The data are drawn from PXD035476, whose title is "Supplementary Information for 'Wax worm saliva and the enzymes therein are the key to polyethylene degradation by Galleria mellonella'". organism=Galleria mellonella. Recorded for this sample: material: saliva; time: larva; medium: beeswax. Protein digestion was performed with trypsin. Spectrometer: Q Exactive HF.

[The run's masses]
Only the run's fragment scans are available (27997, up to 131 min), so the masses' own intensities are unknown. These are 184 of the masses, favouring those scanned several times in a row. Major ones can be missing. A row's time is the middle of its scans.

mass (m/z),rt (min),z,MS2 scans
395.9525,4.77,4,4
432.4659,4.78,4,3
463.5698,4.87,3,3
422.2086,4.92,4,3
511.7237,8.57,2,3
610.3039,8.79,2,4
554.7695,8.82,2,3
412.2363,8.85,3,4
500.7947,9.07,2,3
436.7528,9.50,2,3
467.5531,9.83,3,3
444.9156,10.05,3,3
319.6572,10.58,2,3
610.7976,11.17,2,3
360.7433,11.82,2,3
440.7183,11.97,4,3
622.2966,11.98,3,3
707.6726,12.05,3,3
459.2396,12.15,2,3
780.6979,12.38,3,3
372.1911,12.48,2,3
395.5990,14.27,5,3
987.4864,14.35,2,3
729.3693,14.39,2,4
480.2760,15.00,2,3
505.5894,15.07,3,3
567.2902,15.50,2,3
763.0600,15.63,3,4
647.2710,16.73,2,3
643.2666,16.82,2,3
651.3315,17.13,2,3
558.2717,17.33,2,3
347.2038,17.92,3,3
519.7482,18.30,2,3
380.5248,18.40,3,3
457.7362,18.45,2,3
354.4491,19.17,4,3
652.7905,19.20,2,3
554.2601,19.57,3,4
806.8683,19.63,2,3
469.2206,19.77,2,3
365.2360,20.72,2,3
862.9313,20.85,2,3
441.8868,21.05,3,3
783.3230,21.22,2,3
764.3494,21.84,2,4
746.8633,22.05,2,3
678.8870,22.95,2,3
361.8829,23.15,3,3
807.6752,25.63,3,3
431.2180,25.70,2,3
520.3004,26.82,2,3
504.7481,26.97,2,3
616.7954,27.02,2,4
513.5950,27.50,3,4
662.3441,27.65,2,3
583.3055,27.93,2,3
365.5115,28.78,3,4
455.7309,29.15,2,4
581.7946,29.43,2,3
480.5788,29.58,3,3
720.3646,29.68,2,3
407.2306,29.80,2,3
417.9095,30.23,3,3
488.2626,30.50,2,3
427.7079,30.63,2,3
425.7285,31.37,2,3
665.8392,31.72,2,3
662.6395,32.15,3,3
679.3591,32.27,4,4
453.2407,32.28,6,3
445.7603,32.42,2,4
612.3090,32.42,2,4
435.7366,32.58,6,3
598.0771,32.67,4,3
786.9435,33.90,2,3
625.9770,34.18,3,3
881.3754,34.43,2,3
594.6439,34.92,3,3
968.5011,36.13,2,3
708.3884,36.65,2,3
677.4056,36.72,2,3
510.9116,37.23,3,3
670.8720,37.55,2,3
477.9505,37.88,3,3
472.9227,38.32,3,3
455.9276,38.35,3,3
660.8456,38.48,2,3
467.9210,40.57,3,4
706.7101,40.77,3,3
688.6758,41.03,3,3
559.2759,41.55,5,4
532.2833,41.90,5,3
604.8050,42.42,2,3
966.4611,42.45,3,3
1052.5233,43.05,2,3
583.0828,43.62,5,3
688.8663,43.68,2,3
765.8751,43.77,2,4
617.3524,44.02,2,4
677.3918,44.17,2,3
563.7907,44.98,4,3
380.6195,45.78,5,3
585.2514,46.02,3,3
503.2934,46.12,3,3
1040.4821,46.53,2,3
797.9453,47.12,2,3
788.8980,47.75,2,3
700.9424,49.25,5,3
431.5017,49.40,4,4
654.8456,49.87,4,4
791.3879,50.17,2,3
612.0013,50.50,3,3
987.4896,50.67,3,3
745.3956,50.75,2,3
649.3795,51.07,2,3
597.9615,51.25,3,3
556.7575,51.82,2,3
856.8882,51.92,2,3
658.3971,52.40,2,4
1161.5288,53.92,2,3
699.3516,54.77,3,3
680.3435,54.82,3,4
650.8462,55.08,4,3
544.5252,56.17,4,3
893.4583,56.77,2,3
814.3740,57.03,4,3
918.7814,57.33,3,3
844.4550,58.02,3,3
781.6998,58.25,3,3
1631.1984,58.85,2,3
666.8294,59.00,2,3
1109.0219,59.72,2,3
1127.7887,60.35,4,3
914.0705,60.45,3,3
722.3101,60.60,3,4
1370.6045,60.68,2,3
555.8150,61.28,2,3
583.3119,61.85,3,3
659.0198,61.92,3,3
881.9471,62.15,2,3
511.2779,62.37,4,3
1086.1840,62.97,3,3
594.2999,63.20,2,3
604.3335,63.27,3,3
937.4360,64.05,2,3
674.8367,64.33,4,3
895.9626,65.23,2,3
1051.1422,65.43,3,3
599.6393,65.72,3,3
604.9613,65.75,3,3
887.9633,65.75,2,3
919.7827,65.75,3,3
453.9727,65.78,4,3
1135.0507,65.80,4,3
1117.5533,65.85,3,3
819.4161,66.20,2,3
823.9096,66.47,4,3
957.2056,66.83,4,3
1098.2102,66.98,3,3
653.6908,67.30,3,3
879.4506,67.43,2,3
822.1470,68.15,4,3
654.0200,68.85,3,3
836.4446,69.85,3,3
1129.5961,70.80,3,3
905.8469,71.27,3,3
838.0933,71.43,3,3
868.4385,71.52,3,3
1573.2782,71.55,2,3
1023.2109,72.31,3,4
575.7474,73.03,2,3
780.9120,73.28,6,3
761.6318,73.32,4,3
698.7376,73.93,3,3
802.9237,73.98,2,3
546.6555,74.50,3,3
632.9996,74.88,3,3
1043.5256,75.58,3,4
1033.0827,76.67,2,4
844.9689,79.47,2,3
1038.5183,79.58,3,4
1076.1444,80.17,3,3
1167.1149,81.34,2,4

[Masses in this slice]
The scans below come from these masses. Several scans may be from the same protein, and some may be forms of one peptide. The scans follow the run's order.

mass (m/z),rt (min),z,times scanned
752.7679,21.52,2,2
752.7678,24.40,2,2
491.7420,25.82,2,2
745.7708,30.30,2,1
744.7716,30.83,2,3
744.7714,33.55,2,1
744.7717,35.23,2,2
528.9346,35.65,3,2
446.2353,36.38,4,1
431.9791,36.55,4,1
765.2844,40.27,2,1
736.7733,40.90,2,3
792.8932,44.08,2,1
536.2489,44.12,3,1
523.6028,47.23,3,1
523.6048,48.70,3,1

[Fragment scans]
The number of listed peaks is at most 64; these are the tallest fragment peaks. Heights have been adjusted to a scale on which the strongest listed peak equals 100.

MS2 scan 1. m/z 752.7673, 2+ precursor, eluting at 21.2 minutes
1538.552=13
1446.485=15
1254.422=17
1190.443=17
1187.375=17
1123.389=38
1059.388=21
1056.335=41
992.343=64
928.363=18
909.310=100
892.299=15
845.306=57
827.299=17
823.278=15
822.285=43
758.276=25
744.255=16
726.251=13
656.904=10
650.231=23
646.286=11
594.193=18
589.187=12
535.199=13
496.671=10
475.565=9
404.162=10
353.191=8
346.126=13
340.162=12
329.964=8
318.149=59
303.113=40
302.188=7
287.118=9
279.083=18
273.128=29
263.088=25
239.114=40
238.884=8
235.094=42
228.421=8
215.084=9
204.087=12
Possible sequences:
1. SVMMM[Oxidation]SGDDMTHM[Oxidation]: good
Annotation:
mz,ion
303.11,y2
404.16,y3
535.20,y4
650.23,y5
822.29,y7
909.31,y8
1056.34,y9
1187.38,y10
594.19,y10^2
318.15,b3
239.11,y2-CH4SO
340.16,y3-CH4SO
758.28,y7-CH4SO
845.31,y8-CH4SO
992.34,y9-CH4SO
1123.39,y10-CH4SO
1254.42,y11-CH4SO
744.26,precursor-NH3^2

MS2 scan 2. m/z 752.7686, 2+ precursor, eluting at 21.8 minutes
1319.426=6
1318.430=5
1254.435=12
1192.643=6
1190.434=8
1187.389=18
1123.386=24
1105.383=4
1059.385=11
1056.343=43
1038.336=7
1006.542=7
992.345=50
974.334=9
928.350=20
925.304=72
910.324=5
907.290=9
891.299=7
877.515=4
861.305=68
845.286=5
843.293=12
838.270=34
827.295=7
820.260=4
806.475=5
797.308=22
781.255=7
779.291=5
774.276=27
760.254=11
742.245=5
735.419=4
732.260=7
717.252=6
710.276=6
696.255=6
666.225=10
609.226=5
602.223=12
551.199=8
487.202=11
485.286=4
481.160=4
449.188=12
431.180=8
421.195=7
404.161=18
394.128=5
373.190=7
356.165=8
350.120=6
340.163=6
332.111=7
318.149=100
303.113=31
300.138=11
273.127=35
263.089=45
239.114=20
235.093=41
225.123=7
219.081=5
Same precursor as scan 1. A modification may sit on another residue here, which would move the fragments between the two sites. The peaks in common include scan 1's b3, y2, y3, y9 and y10.
Possible sequences:
1. SVMMMSGDDM[Oxidation]THM[Oxidation]: firm
Annotation:
mz,ion
303.11,y2
404.16,y3
551.20,y4
666.23,y5
781.26,y6
838.27,y7
925.30,y8
1056.34,y9
1187.39,y10
1318.43,y11
318.15,b3
449.19,b4
239.11,y2-CH4SO
340.16,y3-CH4SO
487.20,y4-CH4SO
602.22,y5-CH4SO
717.25,y6-CH4SO
774.28,y7-CH4SO
820.26,y7-H2O
861.31,y8-CH4SO
907.29,y8-H2O
992.35,y9-CH4SO
1038.34,y9-H2O
1123.39,y10-CH4SO
1254.44,y11-CH4SO
300.14,b3-H2O
431.18,b4-H2O
421.20,a4
332.11,int MMS-H2O
350.12,int MMS
394.13,int MMM
481.16,int MMMS
1319.43,y11 isotope

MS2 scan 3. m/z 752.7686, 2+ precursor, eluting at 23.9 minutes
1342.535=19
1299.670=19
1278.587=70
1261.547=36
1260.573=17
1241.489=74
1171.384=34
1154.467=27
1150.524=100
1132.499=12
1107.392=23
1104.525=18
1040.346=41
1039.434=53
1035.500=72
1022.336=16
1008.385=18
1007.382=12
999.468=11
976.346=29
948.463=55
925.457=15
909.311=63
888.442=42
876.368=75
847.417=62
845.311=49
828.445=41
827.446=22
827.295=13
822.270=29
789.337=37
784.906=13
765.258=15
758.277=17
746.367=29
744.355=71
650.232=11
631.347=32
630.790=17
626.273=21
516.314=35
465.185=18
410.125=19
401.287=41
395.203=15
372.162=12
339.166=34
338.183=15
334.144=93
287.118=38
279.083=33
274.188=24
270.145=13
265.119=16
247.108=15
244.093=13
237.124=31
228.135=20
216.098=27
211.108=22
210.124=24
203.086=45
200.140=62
The same precursor as scan 1, but 3 min later. A modification may sit on another residue here, which would move the fragments between the two sites. The peaks in common include that scan's y5, y7 and y8.
Possible sequences:
1. SVM[Oxidation]MMSGDDM[Oxidation]THM: firm
Annotation:
mz,ion
287.12,y2
650.23,y5
765.26,y6
822.27,y7
909.31,y8
1040.35,y9
1171.38,y10
334.14,b3
465.19,b4
758.28,y7-CH4SO
845.31,y8-CH4SO
976.35,y9-CH4SO
1022.34,y9-H2O
1107.39,y10-CH4SO
270.15,b3-CH4SO
Probable second peptide in the scan: QVQDSTTDDDLLR [z=2] - b2 228.14, y3 401.29, y4 516.31, y6 746.37, y7 847.42, y8 948.46, y9 1035.50, y10 1150.52, y11 1278.59

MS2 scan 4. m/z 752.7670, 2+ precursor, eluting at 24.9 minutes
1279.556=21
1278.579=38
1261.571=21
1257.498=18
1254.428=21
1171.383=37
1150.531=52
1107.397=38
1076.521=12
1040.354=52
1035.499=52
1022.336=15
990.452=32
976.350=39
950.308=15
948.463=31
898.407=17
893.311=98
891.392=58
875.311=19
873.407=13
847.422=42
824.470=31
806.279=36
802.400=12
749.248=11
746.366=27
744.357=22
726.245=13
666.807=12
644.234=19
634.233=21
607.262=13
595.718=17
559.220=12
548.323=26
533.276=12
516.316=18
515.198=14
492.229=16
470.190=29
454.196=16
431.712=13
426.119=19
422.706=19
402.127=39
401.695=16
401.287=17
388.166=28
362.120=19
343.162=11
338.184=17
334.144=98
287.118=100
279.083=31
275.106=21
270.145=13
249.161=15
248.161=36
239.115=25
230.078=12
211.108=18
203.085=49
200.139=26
Same precursor as scan 3. A modification may sit on another residue here, which would move the fragments between the two sites. Recurring here: scan 3's b3, y2, y9 and y10.
Possible sequences:
1. SVM[Oxidation]MM[Oxidation]SGDDMTHM: firm
Annotation:
mz,ion
287.12,y2
388.17,y3
634.23,y5
749.25,y6
806.28,y7
893.31,y8
1040.35,y9
1171.38,y10
334.14,b3
875.31,y8-H2O
976.35,y9-CH4SO
1022.34,y9-H2O
1107.40,y10-CH4SO
1254.43,y11-CH4SO
270.15,b3-CH4SO
426.12,int M[Oxidation]MM[Oxidation]

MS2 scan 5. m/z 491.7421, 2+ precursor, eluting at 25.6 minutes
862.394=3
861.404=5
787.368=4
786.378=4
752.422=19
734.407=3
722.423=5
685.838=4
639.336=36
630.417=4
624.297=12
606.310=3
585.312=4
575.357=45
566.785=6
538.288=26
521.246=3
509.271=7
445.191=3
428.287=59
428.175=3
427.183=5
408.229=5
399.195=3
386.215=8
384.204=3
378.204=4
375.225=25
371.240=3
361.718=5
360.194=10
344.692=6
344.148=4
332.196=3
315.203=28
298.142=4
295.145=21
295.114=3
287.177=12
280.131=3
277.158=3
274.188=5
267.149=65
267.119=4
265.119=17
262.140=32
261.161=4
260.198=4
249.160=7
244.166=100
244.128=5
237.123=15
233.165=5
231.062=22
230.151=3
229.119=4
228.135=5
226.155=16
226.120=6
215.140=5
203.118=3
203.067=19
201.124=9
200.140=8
Possible sequences:
1. DDLTYLDK: firm
Annotation:
mz,ion
262.14,y2
375.23,y3
538.29,y4
639.34,y5
752.42,y6
231.06,b2
344.15,b3
445.19,b4
244.13,y2-H2O
734.41,y6-H2O
427.18,b4-H2O
203.07,a2
360.19,int LTY-H2O
378.20,int LTY

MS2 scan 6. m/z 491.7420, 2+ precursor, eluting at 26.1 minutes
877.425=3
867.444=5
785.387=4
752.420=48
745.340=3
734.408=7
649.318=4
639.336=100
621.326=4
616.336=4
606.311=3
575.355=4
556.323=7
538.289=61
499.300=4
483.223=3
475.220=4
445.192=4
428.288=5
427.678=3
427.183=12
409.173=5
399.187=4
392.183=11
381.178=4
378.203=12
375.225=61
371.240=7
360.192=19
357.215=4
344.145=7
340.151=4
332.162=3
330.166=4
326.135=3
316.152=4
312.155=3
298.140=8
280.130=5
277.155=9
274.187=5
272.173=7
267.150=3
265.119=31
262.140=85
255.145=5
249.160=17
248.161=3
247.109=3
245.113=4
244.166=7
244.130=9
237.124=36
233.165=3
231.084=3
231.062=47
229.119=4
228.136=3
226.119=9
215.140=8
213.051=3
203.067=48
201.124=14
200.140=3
Same precursor as scan 5. Recurring here: that scan's b2, b3, b4, y2, y3, y4, y5 and y6.
Possible sequences:
1. DDLTYLDK: firm
Annotation:
mz,ion
262.14,y2
375.23,y3
538.29,y4
639.34,y5
752.42,y6
867.44,y7
231.06,b2
344.15,b3
445.19,b4
244.13,y2-H2O
245.11,y2-NH3
357.22,y3-H2O
621.33,y5-H2O
734.41,y6-H2O
213.05,b2-H2O
326.14,b3-H2O
427.18,b4-H2O
203.07,a2
316.15,a3
483.22,precursor-NH3^2
201.12,int DL-CO
215.14,int LT
229.12,int DL
237.12,int TY-CO
247.11,int TY-H2O
249.16,int YL-CO
265.12,int TY
277.16,int YL
312.16,int DLT-H2O
330.17,int DLT
360.19,int LTY-H2O
378.20,int LTY
392.18,int YLD

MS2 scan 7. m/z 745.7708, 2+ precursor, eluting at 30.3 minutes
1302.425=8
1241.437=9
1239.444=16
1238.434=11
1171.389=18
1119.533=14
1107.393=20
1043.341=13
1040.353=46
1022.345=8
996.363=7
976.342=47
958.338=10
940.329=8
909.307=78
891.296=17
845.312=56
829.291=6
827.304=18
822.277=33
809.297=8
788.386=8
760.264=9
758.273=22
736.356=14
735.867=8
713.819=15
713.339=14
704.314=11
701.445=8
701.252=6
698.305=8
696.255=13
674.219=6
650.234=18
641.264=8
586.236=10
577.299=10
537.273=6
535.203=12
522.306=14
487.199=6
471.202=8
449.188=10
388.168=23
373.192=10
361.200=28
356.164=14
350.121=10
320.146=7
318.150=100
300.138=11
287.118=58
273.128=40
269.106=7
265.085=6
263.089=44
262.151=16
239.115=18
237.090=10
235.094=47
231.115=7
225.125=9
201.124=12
Possible sequences:
1. SVMMMSGDDM[Oxidation]THM picked at isotope +2: firm
Annotation:
mz,ion
287.12,y2
388.17,y3
535.20,y4
650.23,y5
822.28,y7
909.31,y8
1040.35,y9
1171.39,y10
1302.43,y11
701.25,y12^2
318.15,b3
449.19,b4
269.11,y2-H2O
471.20,y4-CH4SO
758.27,y7-CH4SO
845.31,y8-CH4SO
891.30,y8-H2O
1022.35,y9-H2O
1107.39,y10-CH4SO
1238.43,y11-CH4SO
300.14,b3-H2O
350.12,int MMS
1239.44,y11-CH4SO isotope

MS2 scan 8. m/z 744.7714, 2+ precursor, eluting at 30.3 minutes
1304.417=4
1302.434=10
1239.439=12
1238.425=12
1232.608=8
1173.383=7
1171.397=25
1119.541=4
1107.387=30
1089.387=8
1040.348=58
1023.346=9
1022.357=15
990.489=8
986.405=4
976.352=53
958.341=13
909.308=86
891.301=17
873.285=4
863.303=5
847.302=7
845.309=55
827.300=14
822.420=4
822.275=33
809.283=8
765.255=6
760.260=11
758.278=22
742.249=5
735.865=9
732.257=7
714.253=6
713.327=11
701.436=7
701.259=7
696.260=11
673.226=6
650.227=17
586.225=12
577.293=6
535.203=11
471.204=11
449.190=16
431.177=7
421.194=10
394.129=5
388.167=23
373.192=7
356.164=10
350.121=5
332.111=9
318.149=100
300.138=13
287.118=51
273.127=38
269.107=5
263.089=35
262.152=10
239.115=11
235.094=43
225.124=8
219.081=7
Against scan 4, the neutral mass is about 15.99 Da lighter. Recurring here: that scan's y2, y3, y9 and y10. Moved by the same mass: that scan's b3 to 318.15.
Possible sequences:
1. SVMMMSGDDM[Oxidation]THM: firm
Annotation:
mz,ion
287.12,y2
388.17,y3
535.20,y4
650.23,y5
765.26,y6
822.28,y7
909.31,y8
1040.35,y9
1171.40,y10
1302.43,y11
701.26,y12^2
318.15,b3
449.19,b4
269.11,y2-H2O
471.20,y4-CH4SO
758.28,y7-CH4SO
845.31,y8-CH4SO
891.30,y8-H2O
976.35,y9-CH4SO
1022.36,y9-H2O
1107.39,y10-CH4SO
300.14,b3-H2O
431.18,b4-H2O
421.19,a4
219.08,int MS
235.09,int MM-CO
239.12,int TH
263.09,int MM
332.11,int MMS-H2O
350.12,int MMS
394.13,int MMM

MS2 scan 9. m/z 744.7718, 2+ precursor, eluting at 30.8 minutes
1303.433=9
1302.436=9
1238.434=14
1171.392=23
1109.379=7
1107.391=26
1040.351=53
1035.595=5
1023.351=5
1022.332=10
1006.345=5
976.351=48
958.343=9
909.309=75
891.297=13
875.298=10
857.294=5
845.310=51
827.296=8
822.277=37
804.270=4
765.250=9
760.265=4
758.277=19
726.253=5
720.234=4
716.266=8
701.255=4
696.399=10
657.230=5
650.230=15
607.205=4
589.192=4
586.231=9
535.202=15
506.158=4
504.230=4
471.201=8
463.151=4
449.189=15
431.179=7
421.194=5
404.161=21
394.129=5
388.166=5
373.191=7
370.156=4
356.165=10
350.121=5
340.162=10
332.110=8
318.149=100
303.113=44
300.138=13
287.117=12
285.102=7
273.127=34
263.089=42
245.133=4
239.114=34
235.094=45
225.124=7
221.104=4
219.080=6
Same precursor as scan 8. A modification may sit on another residue here, which would move the fragments between the two sites. The peaks in common include scan 8's y5, y6, y7, y8, y9, y10, y11 and y12^2.
Possible sequences:
1. SVMMMSGDDMTHM[Oxidation]: fair
2. SVMMMSGDDM[Oxidation]THM: speculative
These differ only in where the modification sits.
Annotation for the first candidate:
mz,ion
303.11,y2
404.16,y3
535.20,y4
650.23,y5
765.25,y6
822.28,y7
909.31,y8
1040.35,y9
1171.39,y10
1302.44,y11
701.26,y12^2
318.15,b3
449.19,b4
239.11,y2-CH4SO
285.10,y2-H2O
340.16,y3-CH4SO
471.20,y4-CH4SO
586.23,y5-CH4SO
758.28,y7-CH4SO
804.27,y7-H2O
845.31,y8-CH4SO
891.30,y8-H2O
976.35,y9-CH4SO
1022.33,y9-H2O
1107.39,y10-CH4SO
1238.43,y11-CH4SO
300.14,b3-H2O
431.18,b4-H2O
421.19,a4
219.08,int MS
235.09,int MM-CO
263.09,int MM
332.11,int MMS-H2O
350.12,int MMS
370.16,int MTH
394.13,int MMM
463.15,int DDMT
1303.43,y11 isotope

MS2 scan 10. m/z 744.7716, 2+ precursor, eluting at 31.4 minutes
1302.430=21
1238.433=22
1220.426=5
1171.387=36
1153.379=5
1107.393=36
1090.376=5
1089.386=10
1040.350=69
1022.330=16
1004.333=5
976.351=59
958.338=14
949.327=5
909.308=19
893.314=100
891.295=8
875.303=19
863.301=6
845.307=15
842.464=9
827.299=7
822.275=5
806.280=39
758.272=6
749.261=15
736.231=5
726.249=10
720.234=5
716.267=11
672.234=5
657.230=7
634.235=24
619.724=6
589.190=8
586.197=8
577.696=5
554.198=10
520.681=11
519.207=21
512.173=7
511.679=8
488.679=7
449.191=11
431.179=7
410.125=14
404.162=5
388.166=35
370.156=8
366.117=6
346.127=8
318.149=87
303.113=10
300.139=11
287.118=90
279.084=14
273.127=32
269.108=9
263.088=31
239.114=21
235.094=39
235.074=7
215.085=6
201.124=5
Same precursor as scan 8. A modification may sit on another residue here, which would move the fragments between the two sites. The peaks in common include scan 8's b3, b4, y2, y3, y9, y10 and y11.
Possible sequences:
1. SVMMM[Oxidation]SGDDMTHM: firm
Annotation:
mz,ion
287.12,y2
388.17,y3
519.21,y4
634.24,y5
749.26,y6
806.28,y7
893.31,y8
1040.35,y9
520.68,y9^2
1171.39,y10
586.20,y10^2
1302.43,y11
318.15,b3
449.19,b4
269.11,y2-H2O
370.16,y3-H2O
875.30,y8-H2O
976.35,y9-CH4SO
1022.33,y9-H2O
488.68,y9-CH4SO^2
511.68,y9-H2O^2
1107.39,y10-CH4SO
1153.38,y10-H2O
554.20,y10-CH4SO^2
1238.43,y11-CH4SO
300.14,b3-H2O
431.18,b4-H2O
235.07,int M[Oxidation]S
235.09,int MM-CO
239.11,int TH
263.09,int MM
279.08,int MM[Oxidation]
366.12,int MM[Oxidation]S
410.13,int MMM[Oxidation]

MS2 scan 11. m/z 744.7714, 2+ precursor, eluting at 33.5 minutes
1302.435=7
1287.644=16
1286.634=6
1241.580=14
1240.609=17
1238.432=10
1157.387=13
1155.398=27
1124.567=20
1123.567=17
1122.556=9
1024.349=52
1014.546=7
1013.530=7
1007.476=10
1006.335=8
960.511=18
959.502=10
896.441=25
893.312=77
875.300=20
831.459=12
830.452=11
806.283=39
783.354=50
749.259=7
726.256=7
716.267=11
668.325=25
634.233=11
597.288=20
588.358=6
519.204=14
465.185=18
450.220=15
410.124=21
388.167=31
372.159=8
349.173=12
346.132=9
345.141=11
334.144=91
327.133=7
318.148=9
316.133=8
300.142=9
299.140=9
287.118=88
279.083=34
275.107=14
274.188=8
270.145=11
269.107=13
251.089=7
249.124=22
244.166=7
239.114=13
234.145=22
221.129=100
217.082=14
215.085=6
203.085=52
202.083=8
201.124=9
The same precursor as scan 8, but 3 min later. A modification may sit on another residue here, which would move the fragments between the two sites. The peaks in common include scan 8's y2, y3 and y11.
Possible sequences:
1. SVM[Oxidation]MMSGDDMTHM: firm
Annotation:
mz,ion
287.12,y2
388.17,y3
519.20,y4
634.23,y5
749.26,y6
806.28,y7
893.31,y8
1024.35,y9
1155.40,y10
1302.44,y11
334.14,b3
465.19,b4
269.11,y2-H2O
875.30,y8-H2O
1006.34,y9-H2O
1238.43,y11-CH4SO
270.15,b3-CH4SO
316.13,b3-H2O
410.12,int M[Oxidation]MM

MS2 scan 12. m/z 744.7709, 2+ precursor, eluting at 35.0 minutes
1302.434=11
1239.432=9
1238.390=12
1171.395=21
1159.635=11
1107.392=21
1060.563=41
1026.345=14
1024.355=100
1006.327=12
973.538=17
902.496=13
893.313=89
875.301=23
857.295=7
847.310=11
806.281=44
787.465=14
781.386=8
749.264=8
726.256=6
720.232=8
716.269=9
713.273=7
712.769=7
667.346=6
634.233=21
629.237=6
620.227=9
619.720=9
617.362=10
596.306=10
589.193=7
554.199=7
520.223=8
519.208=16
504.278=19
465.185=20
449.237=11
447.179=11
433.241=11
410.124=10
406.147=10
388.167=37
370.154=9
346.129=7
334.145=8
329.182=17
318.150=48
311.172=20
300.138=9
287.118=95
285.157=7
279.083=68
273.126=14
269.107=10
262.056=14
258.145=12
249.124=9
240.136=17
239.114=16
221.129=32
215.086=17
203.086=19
The same precursor as scan 8, but 5 min later. A modification may sit on another residue here, which would move the fragments between the two sites. The peaks in common include scan 8's b3, y2, y3, y10 and y11.
Possible sequences:
1. SVMM[Oxidation]MSGDDMTHM: firm
Annotation:
mz,ion
287.12,y2
388.17,y3
519.21,y4
634.23,y5
749.26,y6
806.28,y7
893.31,y8
1024.36,y9
1171.40,y10
1302.43,y11
318.15,b3
465.19,b4
269.11,y2-H2O
370.15,y3-H2O
875.30,y8-H2O
1107.39,y10-CH4SO
300.14,b3-H2O
447.18,b4-H2O
712.77,precursor-CH4SO^2
239.11,int TH
279.08,int MM[Oxidation]
410.12,int MM[Oxidation]M
713.27,precursor-CH4SO^2 isotope

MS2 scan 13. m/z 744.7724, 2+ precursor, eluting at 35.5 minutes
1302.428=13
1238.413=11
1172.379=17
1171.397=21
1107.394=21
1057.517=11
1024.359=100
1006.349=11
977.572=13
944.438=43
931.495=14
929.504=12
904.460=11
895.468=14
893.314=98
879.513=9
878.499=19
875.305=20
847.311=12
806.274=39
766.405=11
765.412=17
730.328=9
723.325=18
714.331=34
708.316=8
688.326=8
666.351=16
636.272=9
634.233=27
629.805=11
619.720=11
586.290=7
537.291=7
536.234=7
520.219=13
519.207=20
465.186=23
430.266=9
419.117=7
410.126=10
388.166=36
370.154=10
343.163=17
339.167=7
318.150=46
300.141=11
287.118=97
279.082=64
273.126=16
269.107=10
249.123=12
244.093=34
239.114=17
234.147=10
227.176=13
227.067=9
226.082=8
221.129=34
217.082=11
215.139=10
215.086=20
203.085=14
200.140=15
Same precursor as scan 10, but 4 min later. A modification may sit on another residue here, which would move the fragments between the two sites. Shared peaks include that scan's y2, y3, y4, y5, y7, y8, y10 and y11.
Possible sequences:
1. SVMM[Oxidation]MSGDDMTHM: firm
Annotation:
mz,ion
287.12,y2
388.17,y3
519.21,y4
634.23,y5
806.27,y7
893.31,y8
1024.36,y9
1171.40,y10
1302.43,y11
318.15,b3
465.19,b4
269.11,y2-H2O
370.15,y3-H2O
875.31,y8-H2O
1006.35,y9-H2O
1107.39,y10-CH4SO
300.14,b3-H2O
239.11,int TH
279.08,int MM[Oxidation]
410.13,int MM[Oxidation]M

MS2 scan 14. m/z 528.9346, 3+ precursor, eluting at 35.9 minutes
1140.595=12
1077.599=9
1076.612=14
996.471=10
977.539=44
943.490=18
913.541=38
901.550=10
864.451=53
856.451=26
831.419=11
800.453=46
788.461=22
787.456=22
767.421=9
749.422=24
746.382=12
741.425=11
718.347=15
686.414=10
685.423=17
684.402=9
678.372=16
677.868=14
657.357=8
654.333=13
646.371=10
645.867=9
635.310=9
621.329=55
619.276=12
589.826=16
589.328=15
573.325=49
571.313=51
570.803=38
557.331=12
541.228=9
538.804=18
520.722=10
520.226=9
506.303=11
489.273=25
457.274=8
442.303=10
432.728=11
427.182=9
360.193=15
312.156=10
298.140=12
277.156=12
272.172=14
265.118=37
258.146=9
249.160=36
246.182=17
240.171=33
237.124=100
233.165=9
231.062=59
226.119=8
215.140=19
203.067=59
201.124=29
Compared with scan 5, the neutral mass is about 602.31 Da heavier. Shared peaks include scan 5's b2. Moved by the same mass: that scan's y2 to 864.45 (y7 here), y3 to 977.54 (y8 here), y4 to 1140.60 (y9 here).
Possible sequences:
1. DDLTYLDKDM[Oxidation]LVK: firm
Annotation:
mz,ion
246.18,y2
506.30,y4
621.33,y5
749.42,y6
864.45,y7
432.73,y7^2
977.54,y8
489.27,y8^2
1140.60,y9
570.80,y9^2
677.87,y11^2
231.06,b2
442.30,y4-CH4SO
557.33,y5-CH4SO
685.42,y6-CH4SO
800.45,y7-CH4SO
913.54,y8-CH4SO
457.27,y8-CH4SO^2
538.80,y9-CH4SO^2
645.87,y11-CH4SO^2
427.18,b4-H2O
203.07,a2
360.19,int M[Oxidation]LV
646.37,y11-CH4SO^2 isotope
678.37,y11^2 isotope

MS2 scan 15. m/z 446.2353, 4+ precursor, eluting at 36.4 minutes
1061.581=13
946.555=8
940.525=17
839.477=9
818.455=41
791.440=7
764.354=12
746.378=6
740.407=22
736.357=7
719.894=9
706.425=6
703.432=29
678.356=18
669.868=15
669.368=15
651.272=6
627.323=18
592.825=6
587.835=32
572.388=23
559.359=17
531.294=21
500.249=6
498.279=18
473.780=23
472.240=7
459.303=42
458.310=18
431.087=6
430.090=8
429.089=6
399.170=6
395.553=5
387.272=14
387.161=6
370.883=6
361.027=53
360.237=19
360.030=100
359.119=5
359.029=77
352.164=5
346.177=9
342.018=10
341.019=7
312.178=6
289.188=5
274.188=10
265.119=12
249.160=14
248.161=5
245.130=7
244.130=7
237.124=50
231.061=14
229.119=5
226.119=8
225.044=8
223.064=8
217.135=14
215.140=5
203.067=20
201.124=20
Against scan 14, the neutral mass is about 197.13 Da heavier. Shared peaks include that scan's b2. Moved by the same mass, divided by the ion's charge: scan 14's y4 to 703.43 (y5 here), y5 to 818.46 (y6 here), y6 to 946.56 (y7 here), y7 to 1061.58 (y8 here), y7^2 to 531.29 (y8^2 here).
Possible sequences:
1. DDLTYLDKDMLVK[Carbamidomethyl]R: fair
Annotation:
mz,ion
360.24,y2
459.30,y3
572.39,y4
703.43,y5
818.46,y6
946.56,y7
473.78,y7^2
1061.58,y8
531.29,y8^2
587.84,y9^2
669.37,y10^2
719.89,y11^2
231.06,b2
203.07,a2
472.24,int LDKD
669.87,y10^2 isotope

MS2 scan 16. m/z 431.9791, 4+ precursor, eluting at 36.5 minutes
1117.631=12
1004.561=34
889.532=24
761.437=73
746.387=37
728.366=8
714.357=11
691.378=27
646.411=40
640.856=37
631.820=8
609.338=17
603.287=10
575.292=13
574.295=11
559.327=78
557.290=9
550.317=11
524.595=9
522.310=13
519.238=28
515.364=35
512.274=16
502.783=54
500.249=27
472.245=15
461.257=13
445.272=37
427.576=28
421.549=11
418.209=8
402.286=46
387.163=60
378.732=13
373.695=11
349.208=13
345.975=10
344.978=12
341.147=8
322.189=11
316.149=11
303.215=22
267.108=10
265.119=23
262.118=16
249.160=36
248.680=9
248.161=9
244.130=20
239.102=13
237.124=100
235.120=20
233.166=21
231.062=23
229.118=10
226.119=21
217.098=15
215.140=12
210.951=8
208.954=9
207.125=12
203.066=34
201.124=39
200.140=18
Compared with scan 5, the neutral mass is about 742.42 Da heavier. Recurring here: scan 5's b2. Moved by the same mass: scan 5's y2 to 1004.56 (y8 here), y3 to 1117.63 (y9 here).
Possible sequences:
1. DDLTYLDKDMLVKR: firm
Annotation:
mz,ion
303.22,y2
402.29,y3
515.36,y4
646.41,y5
761.44,y6
889.53,y7
445.27,y7^2
1004.56,y8
502.78,y8^2
1117.63,y9
559.33,y9^2
640.86,y10^2
427.58,y10^3
691.38,y11^2
461.26,y11^3
231.06,b2
550.32,y9-H2O^2
203.07,a2
316.15,a3
201.12,int DL-CO
215.14,int LT
229.12,int DL
237.12,int TY-CO
244.13,int DK
265.12,int TY
472.25,int LDKD

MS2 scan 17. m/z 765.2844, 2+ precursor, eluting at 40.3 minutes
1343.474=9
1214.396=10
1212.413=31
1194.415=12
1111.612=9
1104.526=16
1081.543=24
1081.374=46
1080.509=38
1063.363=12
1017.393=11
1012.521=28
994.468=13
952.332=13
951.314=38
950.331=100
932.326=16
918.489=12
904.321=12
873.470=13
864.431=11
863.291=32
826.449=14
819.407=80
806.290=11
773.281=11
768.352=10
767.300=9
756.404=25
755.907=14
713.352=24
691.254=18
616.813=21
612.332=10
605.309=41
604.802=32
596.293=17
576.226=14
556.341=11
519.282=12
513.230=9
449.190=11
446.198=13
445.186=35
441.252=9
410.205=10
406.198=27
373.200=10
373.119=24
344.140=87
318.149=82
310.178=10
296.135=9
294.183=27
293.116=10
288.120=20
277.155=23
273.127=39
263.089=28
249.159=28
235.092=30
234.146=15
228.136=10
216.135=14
Against scan 2, this peptide measures about 25.03 Da heavier. Shared peaks include that scan's b3 and b4. Moved by the same mass: that scan's y4 to 576.23, y5 to 691.25, y6 to 806.29, y7 to 863.29, y8 to 950.33.
Possible sequences:
1. SVMMMSGDDMTH[Carbamidomethyl]M: tentative
2. SVMMMSGDDMTHM[Carbamidomethyl]: speculative
These differ only in where the modification sits.
Annotation for the first candidate:
mz,ion
344.14,y2
445.19,y3
576.23,y4
691.25,y5
806.29,y6
863.29,y7
950.33,y8
1081.37,y9
1212.41,y10
1343.47,y11
318.15,b3
449.19,b4
932.33,y8-H2O
1063.36,y9-H2O
1194.42,y10-H2O

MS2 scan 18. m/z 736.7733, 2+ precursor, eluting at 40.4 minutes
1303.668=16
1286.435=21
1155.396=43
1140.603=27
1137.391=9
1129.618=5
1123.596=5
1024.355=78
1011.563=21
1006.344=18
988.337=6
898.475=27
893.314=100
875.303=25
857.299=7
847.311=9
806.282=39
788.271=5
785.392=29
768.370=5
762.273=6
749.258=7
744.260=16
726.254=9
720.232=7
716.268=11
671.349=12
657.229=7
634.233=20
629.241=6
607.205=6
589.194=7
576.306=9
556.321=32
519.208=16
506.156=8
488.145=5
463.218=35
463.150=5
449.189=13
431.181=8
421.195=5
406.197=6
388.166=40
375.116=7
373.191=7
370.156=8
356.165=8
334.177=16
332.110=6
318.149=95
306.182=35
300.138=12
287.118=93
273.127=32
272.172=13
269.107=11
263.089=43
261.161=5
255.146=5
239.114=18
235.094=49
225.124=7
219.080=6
Relative to scan 12, this peptide measures about 16.00 Da lighter. Shared peaks include that scan's y2, y3, y4, y5, y6, y7, y8 and y9. Shifted by that mass: scan 12's b4 to 449.19, y10 to 1155.40, y11 to 1286.44.
Possible sequences:
1. SVMMMSGDDMTHM: firm
Annotation:
mz,ion
287.12,y2
388.17,y3
519.21,y4
634.23,y5
749.26,y6
806.28,y7
893.31,y8
1024.36,y9
1155.40,y10
1286.44,y11
318.15,b3
449.19,b4
269.11,y2-H2O
370.16,y3-H2O
788.27,y7-H2O
875.30,y8-H2O
1006.34,y9-H2O
1137.39,y10-H2O
300.14,b3-H2O
431.18,b4-H2O
421.20,a4
219.08,int MS
235.09,int MM-CO
239.11,int TH
263.09,int MM
375.12,int SGDD
463.15,int DDMT

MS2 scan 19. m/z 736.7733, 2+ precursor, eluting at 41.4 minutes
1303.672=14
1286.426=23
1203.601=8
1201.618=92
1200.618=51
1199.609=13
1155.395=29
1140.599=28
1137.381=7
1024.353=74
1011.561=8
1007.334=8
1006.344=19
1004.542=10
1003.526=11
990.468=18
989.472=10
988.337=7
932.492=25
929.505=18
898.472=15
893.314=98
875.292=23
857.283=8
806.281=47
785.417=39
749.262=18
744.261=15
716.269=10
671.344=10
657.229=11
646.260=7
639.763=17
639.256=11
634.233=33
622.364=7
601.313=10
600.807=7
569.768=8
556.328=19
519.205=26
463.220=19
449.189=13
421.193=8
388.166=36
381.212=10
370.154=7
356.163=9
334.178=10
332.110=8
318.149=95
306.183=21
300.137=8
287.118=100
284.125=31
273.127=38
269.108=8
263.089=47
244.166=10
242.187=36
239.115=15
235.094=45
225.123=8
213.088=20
The same precursor as scan 18. Shared peaks include scan 18's y4, y5, y6, y7, y8, y9, y10 and y11.
Possible sequences:
1. SVMMMSGDDMTHM: firm
Annotation:
mz,ion
287.12,y2
388.17,y3
519.21,y4
634.23,y5
749.26,y6
806.28,y7
893.31,y8
1024.35,y9
1155.40,y10
1286.43,y11
318.15,b3
449.19,b4
269.11,y2-H2O
370.15,y3-H2O
1006.34,y9-H2O
1137.38,y10-H2O
300.14,b3-H2O
421.19,a4
235.09,int MM-CO
239.12,int TH
263.09,int MM

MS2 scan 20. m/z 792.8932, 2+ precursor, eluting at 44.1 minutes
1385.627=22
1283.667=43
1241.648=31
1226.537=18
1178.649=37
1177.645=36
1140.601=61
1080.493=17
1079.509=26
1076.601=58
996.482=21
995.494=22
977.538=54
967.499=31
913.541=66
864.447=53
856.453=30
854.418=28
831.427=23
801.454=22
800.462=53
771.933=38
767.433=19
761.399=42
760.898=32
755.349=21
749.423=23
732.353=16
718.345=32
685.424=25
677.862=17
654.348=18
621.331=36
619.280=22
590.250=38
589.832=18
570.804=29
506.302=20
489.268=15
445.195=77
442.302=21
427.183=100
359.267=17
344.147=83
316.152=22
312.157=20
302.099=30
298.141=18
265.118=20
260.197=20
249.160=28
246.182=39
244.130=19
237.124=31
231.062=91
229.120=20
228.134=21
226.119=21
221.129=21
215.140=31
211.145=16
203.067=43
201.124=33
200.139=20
The same neutral mass as scan 14, at another charge, but 8 min later. Recurring here: scan 14's y4, y5, y6, y7, y8, y8^2, y9 and y9^2.
Possible sequences:
1. DDLTYLDKDM[Oxidation]LVK: good
Annotation:
mz,ion
246.18,y2
359.27,y3
506.30,y4
621.33,y5
749.42,y6
864.45,y7
977.54,y8
489.27,y8^2
1140.60,y9
570.80,y9^2
1241.65,y10
231.06,b2
344.15,b3
445.20,b4
1226.54,b10
442.30,y4-CH4SO
685.42,y6-CH4SO
913.54,y8-CH4SO
1076.60,y9-CH4SO
1177.65,y10-CH4SO
427.18,b4-H2O
590.25,b5-H2O
203.07,a2
316.15,a3
760.90,precursor-CH4SO^2
201.12,int DL-CO
215.14,int LT
229.12,int DL
237.12,int TY-CO
244.13,int DK
265.12,int TY
761.40,precursor-CH4SO^2 isotope
1178.65,y10-CH4SO isotope

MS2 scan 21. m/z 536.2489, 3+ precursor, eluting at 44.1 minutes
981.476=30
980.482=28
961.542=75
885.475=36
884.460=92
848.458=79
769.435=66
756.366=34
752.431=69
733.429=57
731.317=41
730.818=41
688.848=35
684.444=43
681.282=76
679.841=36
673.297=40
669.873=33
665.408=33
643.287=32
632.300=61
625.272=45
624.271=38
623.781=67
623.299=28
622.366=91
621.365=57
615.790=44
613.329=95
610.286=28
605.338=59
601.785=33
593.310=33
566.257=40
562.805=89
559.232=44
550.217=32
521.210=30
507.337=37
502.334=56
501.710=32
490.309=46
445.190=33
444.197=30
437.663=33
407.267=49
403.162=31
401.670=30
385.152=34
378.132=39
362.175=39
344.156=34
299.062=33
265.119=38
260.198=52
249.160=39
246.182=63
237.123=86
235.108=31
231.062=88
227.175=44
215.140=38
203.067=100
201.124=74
Possible sequences:
1. DDLTYLDKDMLVK and a calcium ion in place of two protons (+37.947 Da), position not fixed by the fragments: good
Annotation:
mz,ion
246.18,y2
490.31,y4
605.34,y5
733.43,y6
848.46,y7
961.54,y8
562.81,y9^2
613.33,y10^2
669.87,y11^2
501.71,b8^2
681.28,b11^2
730.82,b12^2
550.22,b9-H2O^2
731.32,b12^2 isotope

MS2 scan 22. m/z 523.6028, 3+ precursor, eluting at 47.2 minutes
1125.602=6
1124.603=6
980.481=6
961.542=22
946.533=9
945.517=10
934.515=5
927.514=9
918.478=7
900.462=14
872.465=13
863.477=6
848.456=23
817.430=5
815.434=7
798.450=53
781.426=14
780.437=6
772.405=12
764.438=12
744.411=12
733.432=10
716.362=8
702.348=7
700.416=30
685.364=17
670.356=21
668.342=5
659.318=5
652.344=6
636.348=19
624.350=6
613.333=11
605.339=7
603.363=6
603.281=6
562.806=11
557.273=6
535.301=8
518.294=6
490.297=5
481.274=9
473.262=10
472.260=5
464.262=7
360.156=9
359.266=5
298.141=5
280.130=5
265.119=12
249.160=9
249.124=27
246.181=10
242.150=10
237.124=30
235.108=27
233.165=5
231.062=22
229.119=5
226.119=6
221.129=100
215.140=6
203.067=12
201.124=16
Against scan 20, this peptide measures about 15.99 Da lighter. Recurring here: that scan's b2, y2 and y3. Shifted by that mass, divided by the ion's charge: scan 20's y5 to 605.34, y6 to 733.43, y7 to 848.46, y8 to 961.54, y8^2 to 481.27.
Possible sequences:
1. DDLTYLDKDMLVK: firm
Annotation:
mz,ion
246.18,y2
359.27,y3
605.34,y5
733.43,y6
848.46,y7
961.54,y8
481.27,y8^2
1124.60,y9
562.81,y9^2
613.33,y10^2
231.06,b2
203.07,a2
1125.60,y9 isotope
Probable second peptide in the scan: DFETFYKTAAFAR [z=3] - y4 464.26, y5 535.30, y6 636.35, y7 764.44

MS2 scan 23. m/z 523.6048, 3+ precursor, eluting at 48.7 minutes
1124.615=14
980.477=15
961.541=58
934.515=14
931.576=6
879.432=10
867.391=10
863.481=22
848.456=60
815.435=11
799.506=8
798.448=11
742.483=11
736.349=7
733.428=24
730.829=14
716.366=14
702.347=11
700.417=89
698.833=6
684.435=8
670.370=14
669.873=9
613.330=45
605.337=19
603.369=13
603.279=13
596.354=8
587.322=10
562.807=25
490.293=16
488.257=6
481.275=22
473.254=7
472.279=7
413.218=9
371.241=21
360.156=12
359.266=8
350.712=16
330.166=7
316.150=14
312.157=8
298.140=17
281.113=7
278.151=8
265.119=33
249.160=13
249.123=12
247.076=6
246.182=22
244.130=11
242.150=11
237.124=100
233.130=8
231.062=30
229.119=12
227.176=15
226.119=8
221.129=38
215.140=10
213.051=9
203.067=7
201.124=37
Same precursor as scan 22. Recurring here: scan 22's y5, y6, y7, y8, y8^2, y9, y9^2 and y10^2.
Possible sequences:
1. DDLTYLDKDMLVK: firm
Annotation:
mz,ion
246.18,y2
359.27,y3
605.34,y5
733.43,y6
848.46,y7
961.54,y8
481.28,y8^2
1124.62,y9
562.81,y9^2
613.33,y10^2
669.87,y11^2
231.06,b2
587.32,y5-H2O
213.05,b2-H2O
203.07,a2
316.15,a3
312.16,int DLT-H2O
330.17,int DLT
488.26,int KDML
670.37,y11^2 isotope

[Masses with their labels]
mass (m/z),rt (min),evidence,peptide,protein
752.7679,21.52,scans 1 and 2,SVMMMSGDDM[Oxidation]THM[Oxidation],Basic juvenile hormone-suppressible protein 1 (A0A6J1WF64)
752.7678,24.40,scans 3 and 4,SVM[Oxidation]MMSGDDM[Oxidation]THM,Basic juvenile hormone-suppressible protein 1 (A0A6J1WF64)
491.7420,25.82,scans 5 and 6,DDLTYLDK,Basic juvenile hormone-suppressible protein 1 (A0A6J1WF64)
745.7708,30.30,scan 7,SVMMMSGDDM[Oxidation]THM picked at isotope +2,Basic juvenile hormone-suppressible protein 1 (A0A6J1WF64)
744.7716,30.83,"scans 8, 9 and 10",SVMMM[Oxidation]SGDDMTHM,Basic juvenile hormone-suppressible protein 1 (A0A6J1WF64)
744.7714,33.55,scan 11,SVM[Oxidation]MMSGDDMTHM,Basic juvenile hormone-suppressible protein 1 (A0A6J1WF64)
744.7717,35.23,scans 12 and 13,SVMM[Oxidation]MSGDDMTHM,Basic juvenile hormone-suppressible protein 1 (A0A6J1WF64)
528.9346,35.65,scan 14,DDLTYLDKDM[Oxidation]LVK,Basic juvenile hormone-suppressible protein 1 (A0A6J1WF64)
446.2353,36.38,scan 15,DDLTYLDKDMLVK[Carbamidomethyl]R (uncertain),"Basic juvenile hormone-suppressible protein 1 (A0A6J1WF64), if the peptide is right"
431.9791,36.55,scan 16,DDLTYLDKDMLVKR,Basic juvenile hormone-suppressible protein 1 (A0A6J1WF64)
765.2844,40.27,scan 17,SVMMMSGDDMTH[Carbamidomethyl]M (uncertain),"Basic juvenile hormone-suppressible protein 1 (A0A6J1WF64), if the peptide is right"
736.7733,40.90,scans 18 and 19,SVMMMSGDDMTHM,Basic juvenile hormone-suppressible protein 1 (A0A6J1WF64)
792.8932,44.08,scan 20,DDLTYLDKDM[Oxidation]LVK,Basic juvenile hormone-suppressible protein 1 (A0A6J1WF64)
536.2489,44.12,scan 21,DDLTYLDKDMLVK with a calcium ion in place of two protons (+37.947 Da) (unlocalised),Basic juvenile hormone-suppressible protein 1 (A0A6J1WF64)
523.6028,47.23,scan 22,DDLTYLDKDMLVK,Basic juvenile hormone-suppressible protein 1 (A0A6J1WF64)
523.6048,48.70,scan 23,DDLTYLDKDMLVK,Basic juvenile hormone-suppressible protein 1 (A0A6J1WF64)

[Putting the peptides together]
- Scans 1, 2, 3, 4, 5, 6, 7, 8, 9, 10, 11, 12, 13, 14, 16, 18, 19, 20, 21, 22 and 23: 4 peptides of Basic juvenile hormone-suppressible protein 1 (LOC113509921, A0A6J1WF64). These scans cover residues 723-736 and 740-752 of its 752 residues. Scans 15 and 17 may belong here too.